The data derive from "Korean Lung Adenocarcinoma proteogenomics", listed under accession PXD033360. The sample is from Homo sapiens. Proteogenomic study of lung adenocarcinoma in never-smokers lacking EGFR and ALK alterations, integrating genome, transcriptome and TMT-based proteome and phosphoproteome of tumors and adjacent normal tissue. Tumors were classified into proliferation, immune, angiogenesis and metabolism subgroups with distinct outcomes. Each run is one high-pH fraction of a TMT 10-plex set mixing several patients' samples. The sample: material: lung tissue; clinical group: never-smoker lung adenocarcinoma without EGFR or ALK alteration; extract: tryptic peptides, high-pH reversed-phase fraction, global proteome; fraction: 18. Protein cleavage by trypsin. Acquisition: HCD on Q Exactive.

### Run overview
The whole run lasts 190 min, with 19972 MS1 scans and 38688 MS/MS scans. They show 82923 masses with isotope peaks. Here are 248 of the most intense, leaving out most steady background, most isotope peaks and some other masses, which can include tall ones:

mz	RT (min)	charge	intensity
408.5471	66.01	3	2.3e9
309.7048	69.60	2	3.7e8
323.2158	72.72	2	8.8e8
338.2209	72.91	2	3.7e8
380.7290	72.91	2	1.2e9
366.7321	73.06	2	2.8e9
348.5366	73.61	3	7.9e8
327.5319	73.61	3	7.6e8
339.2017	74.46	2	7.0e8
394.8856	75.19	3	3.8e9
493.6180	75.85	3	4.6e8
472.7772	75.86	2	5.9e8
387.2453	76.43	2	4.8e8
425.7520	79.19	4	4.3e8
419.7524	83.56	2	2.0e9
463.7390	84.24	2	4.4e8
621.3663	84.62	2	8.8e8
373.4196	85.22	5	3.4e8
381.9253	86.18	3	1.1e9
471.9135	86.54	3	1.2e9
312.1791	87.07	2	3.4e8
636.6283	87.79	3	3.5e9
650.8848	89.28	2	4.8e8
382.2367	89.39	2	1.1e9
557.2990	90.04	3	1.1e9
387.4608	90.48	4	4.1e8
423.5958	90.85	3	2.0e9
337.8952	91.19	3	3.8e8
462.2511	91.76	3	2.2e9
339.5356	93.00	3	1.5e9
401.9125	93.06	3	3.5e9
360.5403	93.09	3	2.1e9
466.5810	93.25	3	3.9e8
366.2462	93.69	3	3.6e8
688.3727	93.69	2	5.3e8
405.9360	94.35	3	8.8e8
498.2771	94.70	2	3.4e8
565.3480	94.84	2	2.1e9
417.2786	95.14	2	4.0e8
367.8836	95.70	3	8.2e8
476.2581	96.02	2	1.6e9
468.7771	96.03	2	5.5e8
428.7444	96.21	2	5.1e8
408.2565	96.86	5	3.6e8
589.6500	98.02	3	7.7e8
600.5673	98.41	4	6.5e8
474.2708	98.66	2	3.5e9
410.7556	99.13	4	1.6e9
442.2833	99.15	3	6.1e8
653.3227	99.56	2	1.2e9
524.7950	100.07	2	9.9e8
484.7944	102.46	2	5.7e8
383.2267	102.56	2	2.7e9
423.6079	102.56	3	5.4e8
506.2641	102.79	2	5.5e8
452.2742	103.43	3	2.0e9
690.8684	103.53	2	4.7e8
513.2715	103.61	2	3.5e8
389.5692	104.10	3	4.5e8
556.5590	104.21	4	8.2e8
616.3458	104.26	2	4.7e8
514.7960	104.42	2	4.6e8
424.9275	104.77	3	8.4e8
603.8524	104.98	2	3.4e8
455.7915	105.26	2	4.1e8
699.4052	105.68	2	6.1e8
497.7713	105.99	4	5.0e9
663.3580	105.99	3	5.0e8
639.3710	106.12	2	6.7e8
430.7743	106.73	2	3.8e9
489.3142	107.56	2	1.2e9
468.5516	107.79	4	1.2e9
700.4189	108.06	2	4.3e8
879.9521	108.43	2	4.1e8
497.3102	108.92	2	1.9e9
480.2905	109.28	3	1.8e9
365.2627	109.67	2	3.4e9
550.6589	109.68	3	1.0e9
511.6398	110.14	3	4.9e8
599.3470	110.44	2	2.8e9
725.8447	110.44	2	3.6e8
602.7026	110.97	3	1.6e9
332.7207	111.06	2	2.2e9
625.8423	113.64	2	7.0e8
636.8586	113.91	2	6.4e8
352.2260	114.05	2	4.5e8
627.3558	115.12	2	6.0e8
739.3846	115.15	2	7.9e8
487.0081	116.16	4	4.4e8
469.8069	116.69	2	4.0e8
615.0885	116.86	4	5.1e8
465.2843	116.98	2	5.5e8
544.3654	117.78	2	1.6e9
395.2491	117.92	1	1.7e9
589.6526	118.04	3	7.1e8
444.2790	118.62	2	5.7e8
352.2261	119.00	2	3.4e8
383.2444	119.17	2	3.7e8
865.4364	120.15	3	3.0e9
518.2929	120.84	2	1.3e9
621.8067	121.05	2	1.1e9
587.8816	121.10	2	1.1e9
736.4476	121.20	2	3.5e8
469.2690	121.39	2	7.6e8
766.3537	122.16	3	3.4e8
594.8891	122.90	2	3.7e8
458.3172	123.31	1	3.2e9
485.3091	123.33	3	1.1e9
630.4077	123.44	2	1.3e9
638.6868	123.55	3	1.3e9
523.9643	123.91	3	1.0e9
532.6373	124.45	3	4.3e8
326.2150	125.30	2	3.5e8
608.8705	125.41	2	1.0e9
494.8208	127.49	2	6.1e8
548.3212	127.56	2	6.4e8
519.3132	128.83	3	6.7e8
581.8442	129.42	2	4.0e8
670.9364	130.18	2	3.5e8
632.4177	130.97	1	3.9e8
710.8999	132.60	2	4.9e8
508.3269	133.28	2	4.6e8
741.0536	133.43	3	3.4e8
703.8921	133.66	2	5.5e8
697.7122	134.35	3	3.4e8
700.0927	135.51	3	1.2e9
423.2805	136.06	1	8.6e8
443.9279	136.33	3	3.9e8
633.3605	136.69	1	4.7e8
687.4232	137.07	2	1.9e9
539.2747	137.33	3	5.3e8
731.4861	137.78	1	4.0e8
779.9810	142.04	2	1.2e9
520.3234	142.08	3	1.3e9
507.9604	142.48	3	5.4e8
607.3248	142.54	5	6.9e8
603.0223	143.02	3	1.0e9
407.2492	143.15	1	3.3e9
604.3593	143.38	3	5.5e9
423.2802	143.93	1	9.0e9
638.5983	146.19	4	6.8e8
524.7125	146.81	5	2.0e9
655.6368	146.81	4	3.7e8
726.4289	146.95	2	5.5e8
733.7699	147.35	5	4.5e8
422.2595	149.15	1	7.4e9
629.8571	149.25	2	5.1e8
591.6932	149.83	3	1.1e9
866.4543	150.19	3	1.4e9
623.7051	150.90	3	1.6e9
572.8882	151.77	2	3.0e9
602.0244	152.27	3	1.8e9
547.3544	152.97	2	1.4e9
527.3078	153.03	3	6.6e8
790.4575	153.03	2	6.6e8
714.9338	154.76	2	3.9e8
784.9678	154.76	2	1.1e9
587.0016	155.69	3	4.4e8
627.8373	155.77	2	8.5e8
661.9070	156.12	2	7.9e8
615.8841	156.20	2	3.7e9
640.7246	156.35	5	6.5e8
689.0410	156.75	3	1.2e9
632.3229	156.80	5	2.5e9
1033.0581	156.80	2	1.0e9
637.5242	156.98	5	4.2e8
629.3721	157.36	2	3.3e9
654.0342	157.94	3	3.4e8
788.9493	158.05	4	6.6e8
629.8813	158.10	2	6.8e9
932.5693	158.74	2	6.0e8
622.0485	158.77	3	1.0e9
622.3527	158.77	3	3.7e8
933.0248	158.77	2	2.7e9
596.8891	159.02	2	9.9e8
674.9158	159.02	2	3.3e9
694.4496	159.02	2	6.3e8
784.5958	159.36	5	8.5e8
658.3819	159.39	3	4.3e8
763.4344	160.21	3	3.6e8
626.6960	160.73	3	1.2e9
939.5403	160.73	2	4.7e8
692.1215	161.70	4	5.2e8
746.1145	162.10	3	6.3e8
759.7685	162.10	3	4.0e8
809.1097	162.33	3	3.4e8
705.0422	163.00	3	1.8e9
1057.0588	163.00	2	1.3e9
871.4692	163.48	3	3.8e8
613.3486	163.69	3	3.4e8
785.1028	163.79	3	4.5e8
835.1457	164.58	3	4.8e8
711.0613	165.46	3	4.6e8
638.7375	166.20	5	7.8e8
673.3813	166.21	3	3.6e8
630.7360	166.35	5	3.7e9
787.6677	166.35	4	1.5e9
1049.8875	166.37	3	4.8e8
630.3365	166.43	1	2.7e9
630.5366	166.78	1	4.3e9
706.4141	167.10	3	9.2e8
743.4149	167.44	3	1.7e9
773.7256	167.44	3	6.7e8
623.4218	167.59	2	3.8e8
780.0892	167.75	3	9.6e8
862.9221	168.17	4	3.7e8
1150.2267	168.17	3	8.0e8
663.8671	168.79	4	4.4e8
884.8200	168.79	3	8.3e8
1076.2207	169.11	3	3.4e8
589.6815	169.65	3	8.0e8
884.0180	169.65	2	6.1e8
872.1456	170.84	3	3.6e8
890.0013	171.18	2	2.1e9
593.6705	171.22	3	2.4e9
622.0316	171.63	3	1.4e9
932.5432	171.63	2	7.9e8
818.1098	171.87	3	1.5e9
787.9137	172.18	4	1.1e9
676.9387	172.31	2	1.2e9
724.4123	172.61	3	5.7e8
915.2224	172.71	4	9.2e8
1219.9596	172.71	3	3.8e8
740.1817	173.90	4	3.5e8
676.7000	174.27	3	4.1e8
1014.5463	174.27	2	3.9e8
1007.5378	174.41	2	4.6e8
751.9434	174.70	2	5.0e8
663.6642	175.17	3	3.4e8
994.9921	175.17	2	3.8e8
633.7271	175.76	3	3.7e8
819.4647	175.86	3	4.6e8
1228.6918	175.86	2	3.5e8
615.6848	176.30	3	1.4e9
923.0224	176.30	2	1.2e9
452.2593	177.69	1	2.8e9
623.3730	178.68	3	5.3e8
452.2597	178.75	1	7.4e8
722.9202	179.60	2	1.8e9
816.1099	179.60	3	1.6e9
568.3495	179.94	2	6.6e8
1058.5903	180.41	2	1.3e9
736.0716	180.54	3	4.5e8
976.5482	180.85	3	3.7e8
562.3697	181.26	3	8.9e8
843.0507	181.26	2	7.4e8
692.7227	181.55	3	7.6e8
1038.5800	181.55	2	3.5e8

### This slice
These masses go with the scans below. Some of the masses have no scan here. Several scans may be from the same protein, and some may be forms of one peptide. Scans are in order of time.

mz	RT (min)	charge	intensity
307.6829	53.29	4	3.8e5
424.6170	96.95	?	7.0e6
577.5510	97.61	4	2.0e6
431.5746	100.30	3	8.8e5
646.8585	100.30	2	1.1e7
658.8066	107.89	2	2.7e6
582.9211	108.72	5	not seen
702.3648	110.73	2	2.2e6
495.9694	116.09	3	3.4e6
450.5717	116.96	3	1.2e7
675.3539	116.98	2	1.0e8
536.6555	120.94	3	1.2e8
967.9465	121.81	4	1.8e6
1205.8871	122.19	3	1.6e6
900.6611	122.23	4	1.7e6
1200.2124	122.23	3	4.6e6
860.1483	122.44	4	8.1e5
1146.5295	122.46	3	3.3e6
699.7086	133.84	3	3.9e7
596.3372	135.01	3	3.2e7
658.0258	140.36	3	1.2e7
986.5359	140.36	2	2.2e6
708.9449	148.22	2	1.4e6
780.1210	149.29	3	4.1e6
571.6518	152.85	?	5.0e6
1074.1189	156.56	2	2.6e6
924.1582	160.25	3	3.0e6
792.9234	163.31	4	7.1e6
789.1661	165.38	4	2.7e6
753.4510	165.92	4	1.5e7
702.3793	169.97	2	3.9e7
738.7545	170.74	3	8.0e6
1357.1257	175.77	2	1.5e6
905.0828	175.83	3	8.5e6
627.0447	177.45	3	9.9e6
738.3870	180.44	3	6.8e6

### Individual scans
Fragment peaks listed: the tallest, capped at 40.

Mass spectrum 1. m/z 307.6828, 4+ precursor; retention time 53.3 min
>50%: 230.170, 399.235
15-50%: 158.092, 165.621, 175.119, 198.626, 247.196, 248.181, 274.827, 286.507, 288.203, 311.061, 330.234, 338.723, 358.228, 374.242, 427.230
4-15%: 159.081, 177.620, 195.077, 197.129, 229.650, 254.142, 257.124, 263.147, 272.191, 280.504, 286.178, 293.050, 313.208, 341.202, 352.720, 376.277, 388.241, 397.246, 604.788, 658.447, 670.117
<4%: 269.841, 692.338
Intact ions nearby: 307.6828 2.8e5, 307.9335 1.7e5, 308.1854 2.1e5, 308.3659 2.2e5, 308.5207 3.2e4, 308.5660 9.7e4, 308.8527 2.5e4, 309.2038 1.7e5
First choice: none found

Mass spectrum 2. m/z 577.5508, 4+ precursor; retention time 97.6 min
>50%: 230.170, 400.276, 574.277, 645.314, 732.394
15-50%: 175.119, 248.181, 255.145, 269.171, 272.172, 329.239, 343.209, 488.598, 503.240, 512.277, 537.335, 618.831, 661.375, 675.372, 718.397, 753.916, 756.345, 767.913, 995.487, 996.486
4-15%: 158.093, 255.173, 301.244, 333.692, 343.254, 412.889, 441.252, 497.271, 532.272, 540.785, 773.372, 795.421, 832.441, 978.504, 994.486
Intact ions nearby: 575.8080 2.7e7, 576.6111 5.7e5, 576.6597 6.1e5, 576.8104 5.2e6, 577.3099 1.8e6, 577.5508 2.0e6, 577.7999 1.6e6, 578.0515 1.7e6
First choice: (tmt)-VAHEEERVGLNAQAAC(cam)APR
Reliability: 0.99
What each peak is: y1-NH3 = 158.093 | y1 = 175.119 | tag ion = 230.170 | y2-NH3 = 255.145 | b3++ = 269.171 | y2 = 272.172 | a1 = 301.244 | b1 = 329.239 | b4++ = 333.692 | y3 = 343.209 | b2 = 400.276 | b9+++ = 412.889 | b11+++ = 488.598 | y4 = 503.240 | b12+++ = 512.277 | b7-NH3++ = 532.272 | b3 = 537.335 | b7++ = 540.785 | y5 = 574.277 | b9++ = 618.831 | y6 = 645.314 | b10++ = 675.372 | b11++ = 732.394 | y7-NH3 = 756.345 | b12++ = 767.913 | y7 = 773.372 | b5 = 795.421

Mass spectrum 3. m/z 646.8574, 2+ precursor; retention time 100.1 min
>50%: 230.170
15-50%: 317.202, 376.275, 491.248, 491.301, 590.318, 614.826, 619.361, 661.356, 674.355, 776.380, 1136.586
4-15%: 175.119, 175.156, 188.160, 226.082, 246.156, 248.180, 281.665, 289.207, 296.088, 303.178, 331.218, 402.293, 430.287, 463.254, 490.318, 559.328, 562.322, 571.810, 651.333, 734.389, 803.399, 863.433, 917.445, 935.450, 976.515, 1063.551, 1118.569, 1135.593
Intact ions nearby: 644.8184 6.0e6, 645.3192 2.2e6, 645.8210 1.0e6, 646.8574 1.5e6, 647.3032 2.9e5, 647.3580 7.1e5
First choice: (tmt)-SLEDENK(tmt)
Reliability: 0.99
What each peak is: tag ion = 230.170 | a1 = 289.207 | b1 = 317.202 | y1 = 376.275 | a2 = 402.293 | b2 = 430.287 | y2 = 490.318 | b3 = 559.328 | y3 = 619.361 | b4 = 674.355 | y4 = 734.389 | b5 = 803.399 | y5 = 863.433 | b6 = 917.445 | y6 = 976.515

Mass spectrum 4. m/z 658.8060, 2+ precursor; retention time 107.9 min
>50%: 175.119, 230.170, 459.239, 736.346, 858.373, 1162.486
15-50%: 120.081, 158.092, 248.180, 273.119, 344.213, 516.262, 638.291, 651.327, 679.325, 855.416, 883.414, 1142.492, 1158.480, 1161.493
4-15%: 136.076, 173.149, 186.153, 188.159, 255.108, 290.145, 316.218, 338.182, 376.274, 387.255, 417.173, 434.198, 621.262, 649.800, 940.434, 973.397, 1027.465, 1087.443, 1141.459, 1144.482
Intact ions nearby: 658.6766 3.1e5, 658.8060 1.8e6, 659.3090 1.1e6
First choice: (tmt)-NDGYGFGSDR
Reliability: 0.99
What each peak is: imm(F) = 120.081 | imm(Y) = 136.076 | y1-NH3 = 158.092 | y1 = 175.119 | tag ion = 230.170 | y2-NH3 = 273.119 | y2 = 290.145 | a1 = 316.218 | b1 = 344.213 | y4-NH3 = 417.173 | y4 = 434.198 | b2 = 459.239 | b3 = 516.262 | y6-NH3 = 621.262 | y6 = 638.291 | precursor-H2O++ = 649.800 | a4 = 651.327 | b4 = 679.325 | b5 = 736.346 | a6 = 855.416 | y8 = 858.373 | b6 = 883.414 | b7 = 940.434 | y9 = 973.397 | b8 = 1027.465 | b9 = 1142.492

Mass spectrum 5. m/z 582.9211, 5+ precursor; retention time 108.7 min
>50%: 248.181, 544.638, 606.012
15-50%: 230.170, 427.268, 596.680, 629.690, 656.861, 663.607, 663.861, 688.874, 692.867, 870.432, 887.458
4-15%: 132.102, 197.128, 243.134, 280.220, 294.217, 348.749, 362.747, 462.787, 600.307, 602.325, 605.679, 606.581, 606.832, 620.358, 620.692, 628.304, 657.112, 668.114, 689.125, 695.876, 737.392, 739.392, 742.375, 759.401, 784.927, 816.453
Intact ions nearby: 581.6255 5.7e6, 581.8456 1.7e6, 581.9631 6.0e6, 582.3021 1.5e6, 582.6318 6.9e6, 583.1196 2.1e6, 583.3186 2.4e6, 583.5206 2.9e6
First choice: none found

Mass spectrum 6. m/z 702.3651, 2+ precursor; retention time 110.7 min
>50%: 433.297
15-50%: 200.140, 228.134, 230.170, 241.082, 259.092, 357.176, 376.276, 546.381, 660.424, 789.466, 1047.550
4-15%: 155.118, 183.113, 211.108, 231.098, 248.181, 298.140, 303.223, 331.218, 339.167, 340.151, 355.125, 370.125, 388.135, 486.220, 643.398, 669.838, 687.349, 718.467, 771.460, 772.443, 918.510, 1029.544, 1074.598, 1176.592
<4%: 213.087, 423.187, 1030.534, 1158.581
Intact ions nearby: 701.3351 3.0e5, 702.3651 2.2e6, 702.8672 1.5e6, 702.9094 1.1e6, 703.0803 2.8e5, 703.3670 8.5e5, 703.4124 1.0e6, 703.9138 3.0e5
First choice: NLEEEENLGK(tmt)
Reliability: 0.99
What each peak is: a2 = 200.140 | b2-NH3 = 211.108 | b2 = 228.134 | tag ion = 230.170 | int(EE-CO) = 231.098 | int(EE-H2O) = 241.082 | int(EE) = 259.092 | b3-H2O = 339.167 | b3-NH3 = 340.151 | b3 = 357.176 | int(EEE-H2O) = 370.125 | y1 = 376.276 | int(EEE) = 388.135 | y2 = 433.297 | b4 = 486.220 | y3 = 546.381 | y4-NH3 = 643.398 | y4 = 660.424 | y5-H2O = 771.460 | y5-NH3 = 772.443 | y5 = 789.466 | y6 = 918.510 | y7-H2O = 1029.544 | y7-NH3 = 1030.534 | y7 = 1047.550 | y8-H2O = 1158.581 | y8 = 1176.592

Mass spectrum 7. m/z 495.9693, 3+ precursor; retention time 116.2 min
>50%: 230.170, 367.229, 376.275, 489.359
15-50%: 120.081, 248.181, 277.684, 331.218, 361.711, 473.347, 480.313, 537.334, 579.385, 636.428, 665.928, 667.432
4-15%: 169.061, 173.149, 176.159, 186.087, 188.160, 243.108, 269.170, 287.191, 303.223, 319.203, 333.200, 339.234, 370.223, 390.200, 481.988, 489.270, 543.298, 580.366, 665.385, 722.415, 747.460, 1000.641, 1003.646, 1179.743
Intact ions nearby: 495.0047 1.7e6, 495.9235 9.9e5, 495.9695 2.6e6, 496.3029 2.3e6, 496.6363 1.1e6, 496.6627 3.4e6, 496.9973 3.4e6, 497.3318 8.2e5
First choice: (tmt)-HLGQGQFLK(tmt)
Reliability: 0.99
What each peak is: imm(F) = 120.081 | int(GQ) = 186.087 | tag ion = 230.170 | int(GQG) = 243.108 | b3++ = 269.170 | b4++ = 333.200 | a1 = 339.234 | b5++ = 361.711 | b1 = 367.229 | y1 = 376.275 | b2 = 480.313 | y2 = 489.359 | b3 = 537.334 | y3 = 636.428 | b5 = 722.415 | y4-NH3 = 747.460

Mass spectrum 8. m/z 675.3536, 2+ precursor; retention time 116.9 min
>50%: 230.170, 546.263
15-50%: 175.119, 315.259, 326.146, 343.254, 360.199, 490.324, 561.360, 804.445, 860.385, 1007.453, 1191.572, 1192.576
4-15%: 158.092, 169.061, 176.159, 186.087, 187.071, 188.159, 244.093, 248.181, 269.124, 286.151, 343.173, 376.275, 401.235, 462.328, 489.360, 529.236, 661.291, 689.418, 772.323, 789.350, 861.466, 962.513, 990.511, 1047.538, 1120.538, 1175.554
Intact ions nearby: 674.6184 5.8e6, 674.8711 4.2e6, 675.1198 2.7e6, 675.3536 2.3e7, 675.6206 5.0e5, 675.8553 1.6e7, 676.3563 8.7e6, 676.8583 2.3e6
First choice: (tmt)-IFAQDGEGQR
Reliability: 0.99
What each peak is: y1-NH3 = 158.092 | int(GE-H2O) = 169.061 | y1 = 175.119 | int(GQ) = 186.087 | int(GE) = 187.071 | tag ion = 230.170 | int(QD) = 244.093 | y2-NH3 = 286.151 | a1 = 315.259 | y3-NH3 = 343.173 | b1 = 343.254 | y3 = 360.199 | a2 = 462.328 | b2 = 490.324 | y5-NH3 = 529.236 | y5 = 546.263 | b3 = 561.360 | y6 = 661.291 | b4 = 689.418 | y7-NH3 = 772.323 | y7 = 789.350 | b5 = 804.445 | y8 = 860.385 | b6 = 861.466 | a7 = 962.513 | b7 = 990.511 | y9 = 1007.453 | b8 = 1047.538

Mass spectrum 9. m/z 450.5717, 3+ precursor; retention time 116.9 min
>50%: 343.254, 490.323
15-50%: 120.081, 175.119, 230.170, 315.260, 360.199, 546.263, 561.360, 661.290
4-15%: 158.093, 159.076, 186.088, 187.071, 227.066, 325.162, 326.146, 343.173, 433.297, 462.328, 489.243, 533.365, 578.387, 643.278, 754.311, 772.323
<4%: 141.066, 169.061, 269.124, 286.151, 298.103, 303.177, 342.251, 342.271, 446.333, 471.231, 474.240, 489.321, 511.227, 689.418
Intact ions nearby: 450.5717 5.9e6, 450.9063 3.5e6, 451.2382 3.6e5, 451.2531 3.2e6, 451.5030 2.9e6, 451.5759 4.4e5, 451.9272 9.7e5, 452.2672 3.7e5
Same neutral mass as scan 8, in a different charge state and at about the same time. Recurring here: scan 8's b1, b2, b3, b4, y1, y3, y5 and y6.
First choice: (tmt)-IFAQDGEGQR
Reliability: 0.99
What each peak is: imm(F) = 120.081 | y1-NH3 = 158.093 | int(GE-CO) = 159.076 | int(GE-H2O) = 169.061 | y1 = 175.119 | int(GQ) = 186.088 | int(GE) = 187.071 | tag ion = 230.170 | y2-NH3 = 286.151 | y2 = 303.177 | a1 = 315.260 | y3-NH3 = 343.173 | b1 = 343.254 | y3 = 360.199 | a2 = 462.328 | y4-H2O = 471.231 | y4 = 489.243 | b2 = 490.323 | a3 = 533.365 | y5 = 546.263 | b3 = 561.360 | y6-H2O = 643.278 | y6 = 661.290 | b4 = 689.418 | y7-NH3 = 772.323

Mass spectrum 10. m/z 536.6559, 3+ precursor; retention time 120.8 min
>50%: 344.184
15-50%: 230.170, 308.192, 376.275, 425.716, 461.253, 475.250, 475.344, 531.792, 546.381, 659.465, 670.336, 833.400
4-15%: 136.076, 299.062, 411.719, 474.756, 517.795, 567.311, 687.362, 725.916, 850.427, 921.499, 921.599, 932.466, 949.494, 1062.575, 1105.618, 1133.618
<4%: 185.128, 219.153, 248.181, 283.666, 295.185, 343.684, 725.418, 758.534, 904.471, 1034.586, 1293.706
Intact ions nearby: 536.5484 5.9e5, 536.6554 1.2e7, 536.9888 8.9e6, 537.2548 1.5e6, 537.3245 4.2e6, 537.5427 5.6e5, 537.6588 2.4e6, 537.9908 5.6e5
First choice: (tmt)-ERGDYVLAVK(tmt)
Reliability: 0.98
What each peak is: imm(Y) = 136.076 | int(LA) = 185.128 | tag ion = 230.170 | b4++ = 344.184 | y1 = 376.275 | b5++ = 425.716 | b6++ = 475.250 | y2 = 475.344 | b7++ = 531.792 | y3 = 546.381 | b8++ = 567.311 | y4 = 659.465 | b4-NH3 = 670.336 | b4 = 687.362 | y5 = 758.534 | b5-NH3 = 833.400 | b5 = 850.427 | a6 = 921.499 | y6 = 921.599 | b6-NH3 = 932.466 | b6 = 949.494 | a7 = 1034.586 | b7 = 1062.575 | a8 = 1105.618 | b8 = 1133.618

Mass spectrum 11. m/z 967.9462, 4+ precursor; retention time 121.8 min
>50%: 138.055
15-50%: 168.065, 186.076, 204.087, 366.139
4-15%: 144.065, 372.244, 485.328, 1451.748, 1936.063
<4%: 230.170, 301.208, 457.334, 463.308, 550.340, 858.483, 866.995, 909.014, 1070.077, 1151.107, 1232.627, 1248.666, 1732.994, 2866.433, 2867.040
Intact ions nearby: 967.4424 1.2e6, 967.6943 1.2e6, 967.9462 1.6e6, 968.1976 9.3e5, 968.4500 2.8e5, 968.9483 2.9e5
First choice: (tmt)-AAIPSALDTNSSK(tmt) carrying about 2134 Da of N-glycan of unsettled composition, taking the precursor as the M+2 isotope peak
Reliability: 0.90
What each peak is: HexNAc fragment oxonium = 138.055 | HexNAc fragment oxonium = 144.065 | HexNAc-2H2O oxonium = 168.065 | HexNAc-H2O oxonium = 186.076 | HexNAc oxonium = 204.087 | tag ion = 230.170 | b1 = 301.208 | HexHexNAc oxonium = 366.139 | b2 = 372.244 | a3 = 457.334 | y2 = 463.308 | b3 = 485.328 | y3 = 550.340 | Y0++ = 866.995 | Y2++ = 1070.077 | Y3++ = 1151.107 | y10 = 1248.666 | Y0 = 1732.994 | Y1 = 1936.063

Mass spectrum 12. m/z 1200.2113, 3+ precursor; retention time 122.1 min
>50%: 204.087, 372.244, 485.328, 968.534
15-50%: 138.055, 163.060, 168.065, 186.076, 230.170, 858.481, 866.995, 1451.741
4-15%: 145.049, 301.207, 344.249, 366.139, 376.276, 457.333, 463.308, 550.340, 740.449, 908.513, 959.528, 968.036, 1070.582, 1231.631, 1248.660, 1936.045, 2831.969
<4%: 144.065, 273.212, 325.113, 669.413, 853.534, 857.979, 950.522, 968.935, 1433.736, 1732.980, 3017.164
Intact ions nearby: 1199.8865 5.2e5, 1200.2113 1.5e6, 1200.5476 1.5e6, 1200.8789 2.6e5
First choice: (tmt)-AAIPSALDTN(HexNAc2Hex9)SSK(tmt) at M+1
Reliability: 0.90
What each peak is: HexNAc fragment oxonium = 138.055 | HexNAc fragment oxonium = 144.065 | HexNAc-2H2O oxonium = 168.065 | HexNAc-H2O oxonium = 186.076 | HexNAc oxonium = 204.087 | tag ion = 230.170 | a1 = 273.212 | b1 = 301.207 | a2 = 344.249 | HexHexNAc oxonium = 366.139 | b2 = 372.244 | y1 = 376.276 | a3 = 457.333 | y2 = 463.308 | b3 = 485.328 | y3 = 550.340 | b5 = 669.413 | b6 = 740.449 | b7 = 853.534 | Y0++ = 866.995 | Y1++ = 968.534 | y10-NH3 = 1231.631 | y10 = 1248.660 | Y0 = 1732.980

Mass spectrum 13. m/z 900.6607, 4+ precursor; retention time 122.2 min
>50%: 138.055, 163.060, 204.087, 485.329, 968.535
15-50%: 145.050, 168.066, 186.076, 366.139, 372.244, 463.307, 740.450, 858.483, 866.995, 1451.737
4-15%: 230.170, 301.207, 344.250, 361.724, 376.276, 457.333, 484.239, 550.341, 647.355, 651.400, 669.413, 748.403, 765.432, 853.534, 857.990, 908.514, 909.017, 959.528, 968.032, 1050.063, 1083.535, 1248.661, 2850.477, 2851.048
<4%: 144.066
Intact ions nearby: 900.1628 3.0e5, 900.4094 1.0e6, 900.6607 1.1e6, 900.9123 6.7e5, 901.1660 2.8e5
First choice: (tmt)-AAIPSALDTN(HexNAc2Hex9)SSK(tmt) at M+2
Reliability: 0.90
What each peak is: HexNAc fragment oxonium = 138.055 | HexNAc fragment oxonium = 144.066 | HexNAc-2H2O oxonium = 168.066 | HexNAc-H2O oxonium = 186.076 | HexNAc oxonium = 204.087 | tag ion = 230.170 | b1 = 301.207 | a2 = 344.250 | HexHexNAc oxonium = 366.139 | b2 = 372.244 | y1 = 376.276 | a3 = 457.333 | y2 = 463.307 | int(PSALD) = 484.239 | b3 = 485.329 | y3 = 550.341 | y4-NH3 = 647.355 | b5-H2O = 651.400 | b5 = 669.413 | b6 = 740.450 | y5-NH3 = 748.403 | y5 = 765.432 | b7 = 853.534 | Y0++ = 866.995 | Y1++ = 968.535 | y10 = 1248.661

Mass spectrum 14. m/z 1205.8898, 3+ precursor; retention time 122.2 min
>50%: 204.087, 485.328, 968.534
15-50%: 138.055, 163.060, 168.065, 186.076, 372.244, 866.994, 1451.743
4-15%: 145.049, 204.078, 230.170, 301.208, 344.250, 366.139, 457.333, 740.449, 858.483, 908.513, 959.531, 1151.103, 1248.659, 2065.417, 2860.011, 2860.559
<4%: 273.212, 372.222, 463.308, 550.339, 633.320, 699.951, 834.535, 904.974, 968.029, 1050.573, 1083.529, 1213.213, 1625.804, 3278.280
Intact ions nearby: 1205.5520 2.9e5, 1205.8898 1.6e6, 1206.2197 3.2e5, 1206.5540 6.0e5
First choice: (tmt)-AAIPSALDTNSSK(tmt) carrying about 1882 Da of N-glycan of unsettled composition, taking the precursor as the M+1 isotope peak
Reliability: 0.90
What each peak is: HexNAc fragment oxonium = 138.055 | HexNAc-2H2O oxonium = 168.065 | HexNAc-H2O oxonium = 186.076 | HexNAc oxonium = 204.087 | tag ion = 230.170 | a1 = 273.212 | b1 = 301.208 | a2 = 344.250 | HexHexNAc oxonium = 366.139 | b2 = 372.244 | a3 = 457.333 | y2 = 463.308 | b3 = 485.328 | y3 = 550.339 | b6 = 740.449 | Y0++ = 866.994 | Y1++ = 968.534 | Y3++ = 1151.103 | y10 = 1248.659

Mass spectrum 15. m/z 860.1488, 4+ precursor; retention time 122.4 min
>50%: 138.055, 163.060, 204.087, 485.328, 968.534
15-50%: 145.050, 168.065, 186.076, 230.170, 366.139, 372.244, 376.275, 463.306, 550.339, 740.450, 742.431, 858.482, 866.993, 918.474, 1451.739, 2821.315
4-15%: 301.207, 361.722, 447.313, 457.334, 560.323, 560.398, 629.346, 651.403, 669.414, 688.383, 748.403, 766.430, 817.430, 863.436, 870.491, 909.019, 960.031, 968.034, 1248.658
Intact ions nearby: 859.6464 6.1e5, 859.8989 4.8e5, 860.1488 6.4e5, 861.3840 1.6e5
First choice: (tmt)-AAIPSALDTN(HexNAc2Hex8)SSK(tmt) at M+2
Reliability: 0.90
What each peak is: HexNAc fragment oxonium = 138.055 | HexNAc-2H2O oxonium = 168.065 | HexNAc-H2O oxonium = 186.076 | HexNAc oxonium = 204.087 | tag ion = 230.170 | b1 = 301.207 | HexHexNAc oxonium = 366.139 | b2 = 372.244 | y1 = 376.275 | a3 = 457.334 | y2 = 463.306 | b3 = 485.328 | y3 = 550.339 | b5-H2O = 651.403 | b5 = 669.414 | b6 = 740.450 | y5-NH3 = 748.403 | y6-NH3 = 863.436 | Y0++ = 866.993 | Y1++ = 968.534 | y10 = 1248.658

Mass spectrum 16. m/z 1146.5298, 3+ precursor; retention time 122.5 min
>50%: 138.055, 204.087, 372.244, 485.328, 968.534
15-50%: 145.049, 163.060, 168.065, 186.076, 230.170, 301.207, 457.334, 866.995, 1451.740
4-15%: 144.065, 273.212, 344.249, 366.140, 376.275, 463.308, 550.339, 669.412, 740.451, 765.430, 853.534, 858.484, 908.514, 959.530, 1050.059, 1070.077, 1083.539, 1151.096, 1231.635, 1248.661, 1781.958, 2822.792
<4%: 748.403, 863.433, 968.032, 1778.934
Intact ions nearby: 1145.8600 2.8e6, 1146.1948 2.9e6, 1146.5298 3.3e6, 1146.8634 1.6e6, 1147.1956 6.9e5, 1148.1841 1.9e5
First choice: (tmt)-AAIPSALDTN(HexNAc2Hex8)SSK(tmt) at M+2
Reliability: 0.90
What each peak is: HexNAc fragment oxonium = 138.055 | HexNAc fragment oxonium = 144.065 | HexNAc-2H2O oxonium = 168.065 | HexNAc-H2O oxonium = 186.076 | HexNAc oxonium = 204.087 | tag ion = 230.170 | a1 = 273.212 | b1 = 301.207 | a2 = 344.249 | HexHexNAc oxonium = 366.140 | b2 = 372.244 | y1 = 376.275 | a3 = 457.334 | y2 = 463.308 | b3 = 485.328 | y3 = 550.339 | b5 = 669.412 | b6 = 740.451 | y5-NH3 = 748.403 | y5 = 765.430 | b7 = 853.534 | y6-NH3 = 863.433 | Y0++ = 866.995 | Y1++ = 968.534 | Y2++ = 1070.077 | Y3++ = 1151.096 | y10-NH3 = 1231.635 | y10 = 1248.661

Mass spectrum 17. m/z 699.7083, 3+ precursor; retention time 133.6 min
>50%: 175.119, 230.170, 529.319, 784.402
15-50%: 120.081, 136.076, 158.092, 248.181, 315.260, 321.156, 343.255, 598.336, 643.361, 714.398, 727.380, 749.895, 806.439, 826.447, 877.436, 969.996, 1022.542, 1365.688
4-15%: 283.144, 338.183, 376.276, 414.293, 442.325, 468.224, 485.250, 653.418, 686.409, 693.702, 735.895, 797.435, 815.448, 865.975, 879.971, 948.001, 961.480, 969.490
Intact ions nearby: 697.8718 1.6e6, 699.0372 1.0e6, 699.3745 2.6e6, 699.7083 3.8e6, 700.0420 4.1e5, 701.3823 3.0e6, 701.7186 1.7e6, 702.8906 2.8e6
First choice: (tmt)-LADGGATNQGRVEIFYR at M+1
Reliability: 0.99
What each peak is: imm(F) = 120.081 | imm(Y) = 136.076 | y1-NH3 = 158.092 | y1 = 175.119 | tag ion = 230.170 | a1 = 315.260 | y2-NH3 = 321.156 | y2 = 338.183 | b1 = 343.255 | b2 = 414.293 | y3-NH3 = 468.224 | y3 = 485.250 | b3 = 529.319 | y4 = 598.336 | b5 = 643.361 | a6 = 686.409 | precursor-NH3+++ = 693.702 | b6 = 714.398 | y5 = 727.380 | b13++ = 749.895 | y14++ = 784.402 | b7-H2O = 797.435 | b14++ = 806.439 | b7 = 815.448 | y6 = 826.447 | y16++ = 877.436 | b15++ = 879.971 | y8-NH3 = 1022.542 | y11-NH3 = 1365.688

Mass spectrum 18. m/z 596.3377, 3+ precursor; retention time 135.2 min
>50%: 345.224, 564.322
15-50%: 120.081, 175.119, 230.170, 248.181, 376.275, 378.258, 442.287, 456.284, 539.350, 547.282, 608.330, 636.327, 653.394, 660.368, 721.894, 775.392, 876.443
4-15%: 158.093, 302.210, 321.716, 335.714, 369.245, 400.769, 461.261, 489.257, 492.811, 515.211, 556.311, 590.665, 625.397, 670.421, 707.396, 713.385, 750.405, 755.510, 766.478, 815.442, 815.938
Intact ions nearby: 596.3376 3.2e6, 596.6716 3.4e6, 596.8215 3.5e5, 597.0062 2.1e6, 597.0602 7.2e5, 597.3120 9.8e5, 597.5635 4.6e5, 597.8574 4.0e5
First choice: (tmt)-RIGNLQTDLSDGLR
Reliability: 0.99
What each peak is: y1-NH3 = 158.093 | y1 = 175.119 | tag ion = 230.170 | b4++ = 335.714 | y3 = 345.224 | b6++ = 456.284 | b3-NH3 = 539.350 | y5 = 547.282 | b8++ = 564.322 | precursor-NH3+++ = 590.665 | b4-NH3 = 653.394 | y6 = 660.368 | b4 = 670.421 | b11-NH3++ = 713.385 | b11++ = 721.894 | b12++ = 750.405 | b5-NH3 = 766.478 | y7 = 775.392 | y8 = 876.443

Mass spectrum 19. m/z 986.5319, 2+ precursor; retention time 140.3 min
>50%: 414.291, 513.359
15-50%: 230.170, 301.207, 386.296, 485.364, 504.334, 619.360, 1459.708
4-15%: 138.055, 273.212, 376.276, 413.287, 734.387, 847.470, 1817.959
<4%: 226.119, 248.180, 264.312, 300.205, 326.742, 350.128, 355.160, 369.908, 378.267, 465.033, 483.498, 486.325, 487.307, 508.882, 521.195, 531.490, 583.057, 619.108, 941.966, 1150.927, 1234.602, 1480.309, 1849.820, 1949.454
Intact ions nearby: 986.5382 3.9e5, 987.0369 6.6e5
First choice: (tmt)-ALVPQEEELDDQK(tmt)
Reliability: 0.99
What each peak is: int(PQ) = 226.119 | tag ion = 230.170 | a1 = 273.212 | b1 = 301.207 | int(PQE) = 355.160 | y1 = 376.276 | a2 = 386.296 | b2 = 414.291 | a3 = 485.364 | y2-H2O = 486.325 | y2-NH3 = 487.307 | y2 = 504.334 | b3 = 513.359 | y3 = 619.360 | y4 = 734.387 | y5 = 847.470 | y8 = 1234.602 | y10 = 1459.708

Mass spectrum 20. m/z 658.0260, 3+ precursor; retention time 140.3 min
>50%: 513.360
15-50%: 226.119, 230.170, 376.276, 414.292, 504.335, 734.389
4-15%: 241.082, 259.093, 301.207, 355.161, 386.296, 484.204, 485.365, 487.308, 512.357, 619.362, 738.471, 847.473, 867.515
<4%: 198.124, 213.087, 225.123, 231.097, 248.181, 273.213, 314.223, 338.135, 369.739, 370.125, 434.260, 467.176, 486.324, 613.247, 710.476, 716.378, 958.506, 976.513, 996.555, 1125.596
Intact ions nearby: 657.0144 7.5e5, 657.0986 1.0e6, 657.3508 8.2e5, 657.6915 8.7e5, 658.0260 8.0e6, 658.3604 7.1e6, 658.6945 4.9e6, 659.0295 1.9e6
Same neutral mass as scan 19, at another charge and at about the same time. The peaks in common include scan 19's b1, b2, b3, y1, y2, y3, y4 and y5.
First choice: (tmt)-ALVPQEEELDDQK(tmt)
Reliability: 0.99
What each peak is: int(PQ-CO) = 198.124 | int(PQ) = 226.119 | tag ion = 230.170 | int(EE-CO) = 231.097 | int(EE-H2O) = 241.082 | int(EE) = 259.093 | a1 = 273.213 | b1 = 301.207 | int(PQE) = 355.161 | y1 = 376.276 | a2 = 386.296 | b2 = 414.292 | int(PQEE) = 484.204 | a3 = 485.365 | y2-H2O = 486.324 | y2-NH3 = 487.308 | y2 = 504.335 | b3 = 513.360 | int(PQEEE) = 613.247 | y3 = 619.362 | a5 = 710.476 | y4-H2O = 716.378 | y4 = 734.389 | b5 = 738.471 | y5 = 847.473 | b6 = 867.515 | y6-H2O = 958.506 | y6 = 976.513 | b7 = 996.555 | b8 = 1125.596

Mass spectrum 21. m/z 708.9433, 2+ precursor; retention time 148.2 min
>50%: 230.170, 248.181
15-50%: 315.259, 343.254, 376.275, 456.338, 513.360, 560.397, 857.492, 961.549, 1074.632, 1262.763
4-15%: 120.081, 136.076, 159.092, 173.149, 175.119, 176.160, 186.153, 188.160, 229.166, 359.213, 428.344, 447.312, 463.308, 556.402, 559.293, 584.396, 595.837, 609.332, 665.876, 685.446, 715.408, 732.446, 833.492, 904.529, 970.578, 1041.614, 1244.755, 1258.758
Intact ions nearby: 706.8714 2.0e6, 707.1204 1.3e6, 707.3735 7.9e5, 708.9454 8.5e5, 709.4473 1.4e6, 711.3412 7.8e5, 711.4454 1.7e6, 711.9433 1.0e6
First choice: (tmt)-LLGATGDLAK(tmt)
Reliability: 0.99
What each peak is: tag ion = 230.170 | a1 = 315.259 | b1 = 343.254 | y1 = 376.275 | a2 = 428.344 | y2 = 447.312 | b2 = 456.338 | b3 = 513.360 | a4 = 556.402 | y3 = 560.397 | b4 = 584.396 | b5 = 685.446 | y5 = 732.446 | y6 = 833.492 | b7 = 857.492 | y7 = 904.529 | y8 = 961.549 | b8 = 970.578 | b9 = 1041.614 | y9 = 1074.632

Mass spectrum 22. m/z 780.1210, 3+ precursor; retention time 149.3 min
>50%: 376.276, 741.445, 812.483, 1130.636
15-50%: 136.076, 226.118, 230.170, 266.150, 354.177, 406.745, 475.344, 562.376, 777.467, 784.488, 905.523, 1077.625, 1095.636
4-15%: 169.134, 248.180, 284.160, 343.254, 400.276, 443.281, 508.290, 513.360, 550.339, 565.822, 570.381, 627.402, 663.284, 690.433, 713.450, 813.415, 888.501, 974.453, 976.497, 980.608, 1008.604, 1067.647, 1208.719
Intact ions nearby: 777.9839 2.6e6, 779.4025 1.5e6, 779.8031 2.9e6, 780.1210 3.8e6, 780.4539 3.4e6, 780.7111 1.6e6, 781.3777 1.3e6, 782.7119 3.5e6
First choice: (tmt)-LGLGGNAPVSIPQQSQSVK(tmt)
Reliability: 0.99
What each peak is: int(PQ) = 226.118 | tag ion = 230.170 | int(PVS-H2O) = 266.150 | int(PVS) = 284.160 | b1 = 343.254 | int(PQQ) = 354.177 | y1 = 376.276 | b2 = 400.276 | y2 = 475.344 | y7-H2O++ = 508.290 | b3 = 513.360 | y3 = 562.376 | y8++ = 565.822 | b4 = 570.381 | b5 = 627.402 | y4 = 690.433 | a6 = 713.450 | b6 = 741.445 | y5 = 777.467 | a7 = 784.488 | b7 = 812.483 | y6-NH3 = 888.501 | y6 = 905.523 | a9 = 980.608 | b9 = 1008.604 | a10 = 1067.647 | b10-H2O = 1077.625 | b10 = 1095.636 | y8 = 1130.636 | b11 = 1208.719

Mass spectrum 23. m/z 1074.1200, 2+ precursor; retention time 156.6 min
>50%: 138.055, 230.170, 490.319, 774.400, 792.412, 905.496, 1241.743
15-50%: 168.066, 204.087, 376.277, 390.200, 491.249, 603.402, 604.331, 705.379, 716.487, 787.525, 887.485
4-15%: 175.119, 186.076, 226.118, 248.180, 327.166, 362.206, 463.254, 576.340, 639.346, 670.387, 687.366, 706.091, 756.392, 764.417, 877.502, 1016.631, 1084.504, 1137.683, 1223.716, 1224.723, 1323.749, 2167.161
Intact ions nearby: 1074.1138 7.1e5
First choice: (tmt)-C(cam)TLTSIPQTQALLNK(tmt) at M+1
Reliability: 0.99
What each peak is: int(PQ) = 226.118 | tag ion = 230.170 | int(PQT) = 327.166 | a1 = 362.206 | y1 = 376.277 | b1 = 390.200 | a2 = 463.254 | y2 = 490.319 | b2 = 491.249 | a3 = 576.340 | y3 = 603.402 | b3 = 604.331 | int(PQTQAL) = 639.346 | b4-H2O = 687.366 | b4 = 705.379 | y4 = 716.487 | a5 = 764.417 | b5-H2O = 774.400 | y5 = 787.525 | b5 = 792.412 | a6 = 877.502 | b6-H2O = 887.485 | b6 = 905.496 | y7 = 1016.631 | y9-NH3 = 1224.723 | y9 = 1241.743

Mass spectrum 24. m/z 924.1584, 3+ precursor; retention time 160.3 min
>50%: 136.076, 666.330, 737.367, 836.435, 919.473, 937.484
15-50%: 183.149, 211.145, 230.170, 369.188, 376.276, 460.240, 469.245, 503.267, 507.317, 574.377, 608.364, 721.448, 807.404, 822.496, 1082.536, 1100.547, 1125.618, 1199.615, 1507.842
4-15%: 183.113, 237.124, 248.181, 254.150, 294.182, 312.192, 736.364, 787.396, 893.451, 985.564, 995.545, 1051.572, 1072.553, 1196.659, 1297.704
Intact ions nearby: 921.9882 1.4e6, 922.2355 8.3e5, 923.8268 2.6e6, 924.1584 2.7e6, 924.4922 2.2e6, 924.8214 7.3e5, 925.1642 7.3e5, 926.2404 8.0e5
First choice: (tmt)-DGTYAVTYVPLTAGM(ox)YTLTMK(tmt)
Reliability: 0.90
What each peak is: imm(Y) = 136.076 | int(PL-CO) = 183.149 | int(PL) = 211.145 | tag ion = 230.170 | int(PLT-H2O) = 294.182 | int(PLT) = 312.192 | y1 = 376.276 | b3 = 503.267 | y2 = 507.317 | y3 = 608.364 | b4 = 666.330 | y4 = 721.448 | b5 = 737.367 | y5 = 822.496 | b6 = 836.435 | b7-H2O = 919.473 | b7 = 937.484 | y6 = 985.564 | a8 = 1072.553 | b8-H2O = 1082.536 | b8 = 1100.547 | y8-CH4SO = 1125.618 | y9-CH4SO = 1196.659 | b9 = 1199.615 | y10-CH4SO = 1297.704 | y12-CH4SO = 1507.842

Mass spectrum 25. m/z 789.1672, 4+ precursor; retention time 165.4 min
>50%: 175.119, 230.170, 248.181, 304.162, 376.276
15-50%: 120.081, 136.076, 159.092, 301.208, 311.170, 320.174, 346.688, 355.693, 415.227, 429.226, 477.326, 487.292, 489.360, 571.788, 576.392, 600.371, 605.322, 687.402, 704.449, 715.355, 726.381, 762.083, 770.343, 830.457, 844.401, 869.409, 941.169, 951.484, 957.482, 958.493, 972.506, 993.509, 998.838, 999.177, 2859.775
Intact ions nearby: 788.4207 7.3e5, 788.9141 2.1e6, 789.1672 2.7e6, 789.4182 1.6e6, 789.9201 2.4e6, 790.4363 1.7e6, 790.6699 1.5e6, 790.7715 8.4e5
First choice: (tmt)-ANHSAFLFGFGDGGGGPTQTMLDRLK(tmt) at M+1
Reliability: 0.90
What each peak is: imm(F) = 120.081 | tag ion = 230.170 | b1 = 301.208 | b4-H2O++ = 311.170 | b4++ = 320.174 | b5-H2O++ = 346.688 | b5++ = 355.693 | y1 = 376.276 | b6++ = 429.226 | y2 = 489.360 | y14++ = 830.457 | y25+++ = 951.484

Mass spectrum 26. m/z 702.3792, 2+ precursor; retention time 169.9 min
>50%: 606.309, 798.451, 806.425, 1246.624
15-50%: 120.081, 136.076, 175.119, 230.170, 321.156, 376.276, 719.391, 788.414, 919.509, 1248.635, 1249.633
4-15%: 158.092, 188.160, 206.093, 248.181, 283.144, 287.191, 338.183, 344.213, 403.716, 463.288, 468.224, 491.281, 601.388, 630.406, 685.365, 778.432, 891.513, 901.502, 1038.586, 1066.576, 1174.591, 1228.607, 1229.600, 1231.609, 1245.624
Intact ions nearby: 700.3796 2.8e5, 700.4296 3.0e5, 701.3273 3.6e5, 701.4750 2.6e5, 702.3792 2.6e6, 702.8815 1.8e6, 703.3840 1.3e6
First choice: (tmt)-GGFDISLFYR
Reliability: 0.99
What each peak is: imm(F) = 120.081 | imm(Y) = 136.076 | y1-NH3 = 158.092 | y1 = 175.119 | tag ion = 230.170 | b1 = 287.191 | y2-NH3 = 321.156 | y2 = 338.183 | b2 = 344.213 | a3 = 463.288 | y3-NH3 = 468.224 | b3 = 491.281 | b4 = 606.309 | y5 = 685.365 | b5 = 719.391 | a6 = 778.432 | b6-H2O = 788.414 | y6 = 798.451 | b6 = 806.425 | a7 = 891.513 | b7-H2O = 901.502 | b7 = 919.509 | a8 = 1038.586 | b8 = 1066.576

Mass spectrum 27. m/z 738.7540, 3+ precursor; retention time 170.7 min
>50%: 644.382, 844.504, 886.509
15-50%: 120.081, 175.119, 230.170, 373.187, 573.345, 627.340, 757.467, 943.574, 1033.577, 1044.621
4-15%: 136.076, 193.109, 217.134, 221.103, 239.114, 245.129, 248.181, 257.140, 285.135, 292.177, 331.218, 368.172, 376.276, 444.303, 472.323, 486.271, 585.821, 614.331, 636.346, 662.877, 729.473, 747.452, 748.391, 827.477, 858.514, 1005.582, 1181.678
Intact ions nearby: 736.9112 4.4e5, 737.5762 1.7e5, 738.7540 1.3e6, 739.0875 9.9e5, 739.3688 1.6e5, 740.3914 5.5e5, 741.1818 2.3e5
First choice: (tmt)-TLQ(deam)ALEFHTVPFQLLAR
Reliability: 0.99
What each peak is: imm(F) = 120.081 | y1 = 175.119 | int(PF-CO) = 217.134 | int(HT-H2O) = 221.103 | tag ion = 230.170 | int(HT) = 239.114 | int(PF) = 245.129 | int(FH-CO) = 257.140 | int(FH) = 285.135 | b1 = 331.218 | int(PFQ) = 373.187 | b2 = 444.303 | y4 = 472.323 | int(PFQL) = 486.271 | b3 = 573.345 | b8++ = 585.821 | b9-H2O++ = 627.340 | b9++ = 636.346 | b4 = 644.382 | a5 = 729.473 | y6 = 747.452 | b5 = 757.467 | y7-NH3 = 827.477 | y7 = 844.504 | a6 = 858.514 | b6 = 886.509 | y8 = 943.574 | a7 = 1005.582 | b7 = 1033.577 | y9 = 1044.621 | y10 = 1181.678

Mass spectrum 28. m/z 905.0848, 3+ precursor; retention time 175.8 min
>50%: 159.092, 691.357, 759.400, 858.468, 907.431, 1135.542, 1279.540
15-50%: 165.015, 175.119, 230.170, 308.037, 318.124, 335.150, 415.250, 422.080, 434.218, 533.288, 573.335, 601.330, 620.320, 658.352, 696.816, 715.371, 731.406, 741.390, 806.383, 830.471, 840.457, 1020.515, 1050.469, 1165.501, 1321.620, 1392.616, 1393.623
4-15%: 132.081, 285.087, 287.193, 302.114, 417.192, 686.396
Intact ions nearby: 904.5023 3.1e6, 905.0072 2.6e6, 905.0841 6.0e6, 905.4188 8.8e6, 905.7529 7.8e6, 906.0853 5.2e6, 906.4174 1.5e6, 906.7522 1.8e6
First choice: unassigned

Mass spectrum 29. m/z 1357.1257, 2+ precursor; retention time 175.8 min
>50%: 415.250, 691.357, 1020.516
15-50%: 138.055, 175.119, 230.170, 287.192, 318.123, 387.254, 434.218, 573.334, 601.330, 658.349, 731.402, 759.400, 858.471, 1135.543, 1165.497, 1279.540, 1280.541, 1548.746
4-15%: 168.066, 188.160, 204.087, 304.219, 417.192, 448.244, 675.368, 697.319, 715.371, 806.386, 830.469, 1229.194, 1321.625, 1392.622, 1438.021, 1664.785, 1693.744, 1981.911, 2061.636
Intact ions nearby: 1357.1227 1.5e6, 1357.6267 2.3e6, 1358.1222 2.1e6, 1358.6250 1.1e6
First choice: none found

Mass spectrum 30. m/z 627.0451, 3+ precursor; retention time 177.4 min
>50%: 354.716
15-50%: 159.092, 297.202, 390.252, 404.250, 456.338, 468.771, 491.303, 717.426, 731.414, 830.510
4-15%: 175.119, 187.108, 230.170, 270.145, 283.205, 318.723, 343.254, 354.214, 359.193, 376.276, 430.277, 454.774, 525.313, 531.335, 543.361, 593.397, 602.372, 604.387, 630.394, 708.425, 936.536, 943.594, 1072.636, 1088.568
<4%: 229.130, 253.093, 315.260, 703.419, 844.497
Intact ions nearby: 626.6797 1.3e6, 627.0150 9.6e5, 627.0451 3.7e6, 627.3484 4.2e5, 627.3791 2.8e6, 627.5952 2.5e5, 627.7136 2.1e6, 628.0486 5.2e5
First choice: (tmt)-ILHDVELLSSLALAR
Reliability: 0.99
What each peak is: y1 = 175.119 | y2-NH3 = 229.130 | tag ion = 230.170 | int(HD) = 253.093 | b3++ = 297.202 | a1 = 315.260 | b1 = 343.254 | b4++ = 354.716 | int(SSLA) = 359.193 | b5++ = 404.250 | y4 = 430.277 | b2 = 456.338 | b6++ = 468.771 | b7++ = 525.313 | y5 = 543.361 | b3 = 593.397 | y6 = 630.394 | b4 = 708.425 | y7 = 717.426 | y8 = 830.510 | b6 = 936.536 | y9 = 943.594 | y10 = 1072.636
Likely also present: (tmt)-STLAEIEDWLDK(tmt)/3 at m/z 626.68, with y1 = 376.276 | y2 = 491.303 | b3 = 531.335 | b4 = 602.372 | y3 = 604.387 | b5 = 731.414 | b6 = 844.497 | b8 = 1088.568

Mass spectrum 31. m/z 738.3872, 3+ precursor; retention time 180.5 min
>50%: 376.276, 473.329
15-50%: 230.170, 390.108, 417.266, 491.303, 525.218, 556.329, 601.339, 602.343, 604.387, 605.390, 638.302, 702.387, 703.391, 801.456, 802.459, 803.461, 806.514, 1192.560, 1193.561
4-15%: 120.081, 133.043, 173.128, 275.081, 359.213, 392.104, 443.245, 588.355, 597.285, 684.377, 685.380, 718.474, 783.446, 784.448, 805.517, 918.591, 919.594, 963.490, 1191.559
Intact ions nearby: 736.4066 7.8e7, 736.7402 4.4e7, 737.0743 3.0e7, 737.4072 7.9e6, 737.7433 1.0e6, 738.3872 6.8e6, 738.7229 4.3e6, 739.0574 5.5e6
First choice: (tmt)-SGC(triox)IVNNLAEFTVDPK(tmt)
Reliability: 0.40
What each peak is: imm(F) = 120.081 | tag ion = 230.170 | y1 = 376.276 | y2 = 473.329 | b3 = 525.218 | y3 = 588.355 | b4 = 638.302

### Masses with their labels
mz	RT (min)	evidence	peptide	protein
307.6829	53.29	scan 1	unknown	-
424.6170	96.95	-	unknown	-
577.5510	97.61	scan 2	(tmt)-VAHEEERVGLNAQAAC(cam)APR	NES
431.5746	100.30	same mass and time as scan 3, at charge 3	(tmt)-SLEDENK(tmt)	NES
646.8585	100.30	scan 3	(tmt)-SLEDENK(tmt)	NES
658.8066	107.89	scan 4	(tmt)-NDGYGFGSDR	HNRNPH1 (or a close relative)
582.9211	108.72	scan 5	unknown	-
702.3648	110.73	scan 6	NLEEEENLGK(tmt)	NES
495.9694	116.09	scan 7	(tmt)-HLGQGQFLK(tmt)	NES
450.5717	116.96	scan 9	(tmt)-IFAQDGEGQR	FLNB
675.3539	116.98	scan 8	(tmt)-IFAQDGEGQR	FLNB
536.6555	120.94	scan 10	(tmt)-ERGDYVLAVK(tmt)	FLNB
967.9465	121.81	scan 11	(tmt)-AAIPSALDTNSSK(tmt), glycosylated (about 2134 Da of glycan, composition uncertain), taking the precursor as the M+2 isotope peak	LGALS3BP
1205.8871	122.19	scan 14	(tmt)-AAIPSALDTNSSK(tmt) with an N-glycan of about 1882 Da, composition not settled, taking the precursor as the M+1 isotope peak	LGALS3BP
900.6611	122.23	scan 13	(tmt)-AAIPSALDTN(HexNAc2Hex9)SSK(tmt) at M+2	LGALS3BP
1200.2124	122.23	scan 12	(tmt)-AAIPSALDTN(HexNAc2Hex9)SSK(tmt) at M+1	LGALS3BP
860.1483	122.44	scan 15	(tmt)-AAIPSALDTN(HexNAc2Hex8)SSK(tmt) at M+2	LGALS3BP
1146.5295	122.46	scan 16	(tmt)-AAIPSALDTN(HexNAc2Hex8)SSK(tmt) at M+2	LGALS3BP
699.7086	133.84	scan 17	(tmt)-LADGGATNQGRVEIFYR at M+1	LGALS3BP
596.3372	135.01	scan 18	(tmt)-RIGNLQTDLSDGLR	FLNB
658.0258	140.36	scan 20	(tmt)-ALVPQEEELDDQK(tmt)	XRCC6
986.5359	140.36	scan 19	(tmt)-ALVPQEEELDDQK(tmt)	XRCC6
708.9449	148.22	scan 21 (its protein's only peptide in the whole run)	(tmt)-LLGATGDLAK(tmt)	H6PD (rests on one peptide)
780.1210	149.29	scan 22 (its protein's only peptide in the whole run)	(tmt)-LGLGGNAPVSIPQQSQSVK(tmt)	ADNP (rests on one peptide)
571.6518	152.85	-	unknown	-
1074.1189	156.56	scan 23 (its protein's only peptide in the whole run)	(tmt)-C(cam)TLTSIPQTQALLNK(tmt) at M+1	SEC24A (rests on one peptide)
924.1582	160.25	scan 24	(tmt)-DGTYAVTYVPLTAGM(ox)YTLTMK(tmt)	FLNB
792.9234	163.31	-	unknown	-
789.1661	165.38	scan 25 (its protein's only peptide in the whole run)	(tmt)-ANHSAFLFGFGDGGGGPTQTMLDRLK(tmt) at M+1	MAN2C1 (rests on one peptide)
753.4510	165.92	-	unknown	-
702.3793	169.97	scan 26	(tmt)-GGFDISLFYR	XRCC6
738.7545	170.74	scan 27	(tmt)-TLQ(deam)ALEFHTVPFQLLAR	LGALS3BP
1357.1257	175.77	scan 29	unknown	-
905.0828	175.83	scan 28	unknown	-
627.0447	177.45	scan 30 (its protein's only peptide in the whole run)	(tmt)-ILHDVELLSSLALAR	MAN2C1 (rests on one peptide)
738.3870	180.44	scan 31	(tmt)-SGC(triox)IVNNLAEFTVDPK(tmt) (only a guess)	FLNB, if the peptide is right

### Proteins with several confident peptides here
- Scans 2, 3, 6 and 7: 4 peptides of Nestin (NES, P48681). These scans cover residues 142-160, 702-708, 916-925 and 1597-1605 of its 1621 residues.
- Scans 8, 9, 10, 18 and 24: 4 peptides of Filamin-B (FLNB, O75369). These scans cover residues 36-49, 682-691, 1187-1207 and 2577-2586 of its 2602 residues. Scan 31 may belong here too.
- Scans 11, 12, 13, 14, 15, 16, 17 and 27: 3 peptides of Galectin-3-binding protein (LGALS3BP, Q08380). These scans cover residues 26-42, 377-393 and 542-554 of its 585 residues.
- Scans 19, 20 and 26: 2 peptides of X-ray repair cross-complementing protein 6 (XRCC6, P12956). These scans cover residues 209-218 and 412-424 of its 609 residues.
- Scans 25 and 30: 2 peptides of Alpha-mannosidase 2C1 (MAN2C1, Q9NTJ4). These scans cover residues 452-477 and 539-553 of its 1040 residues.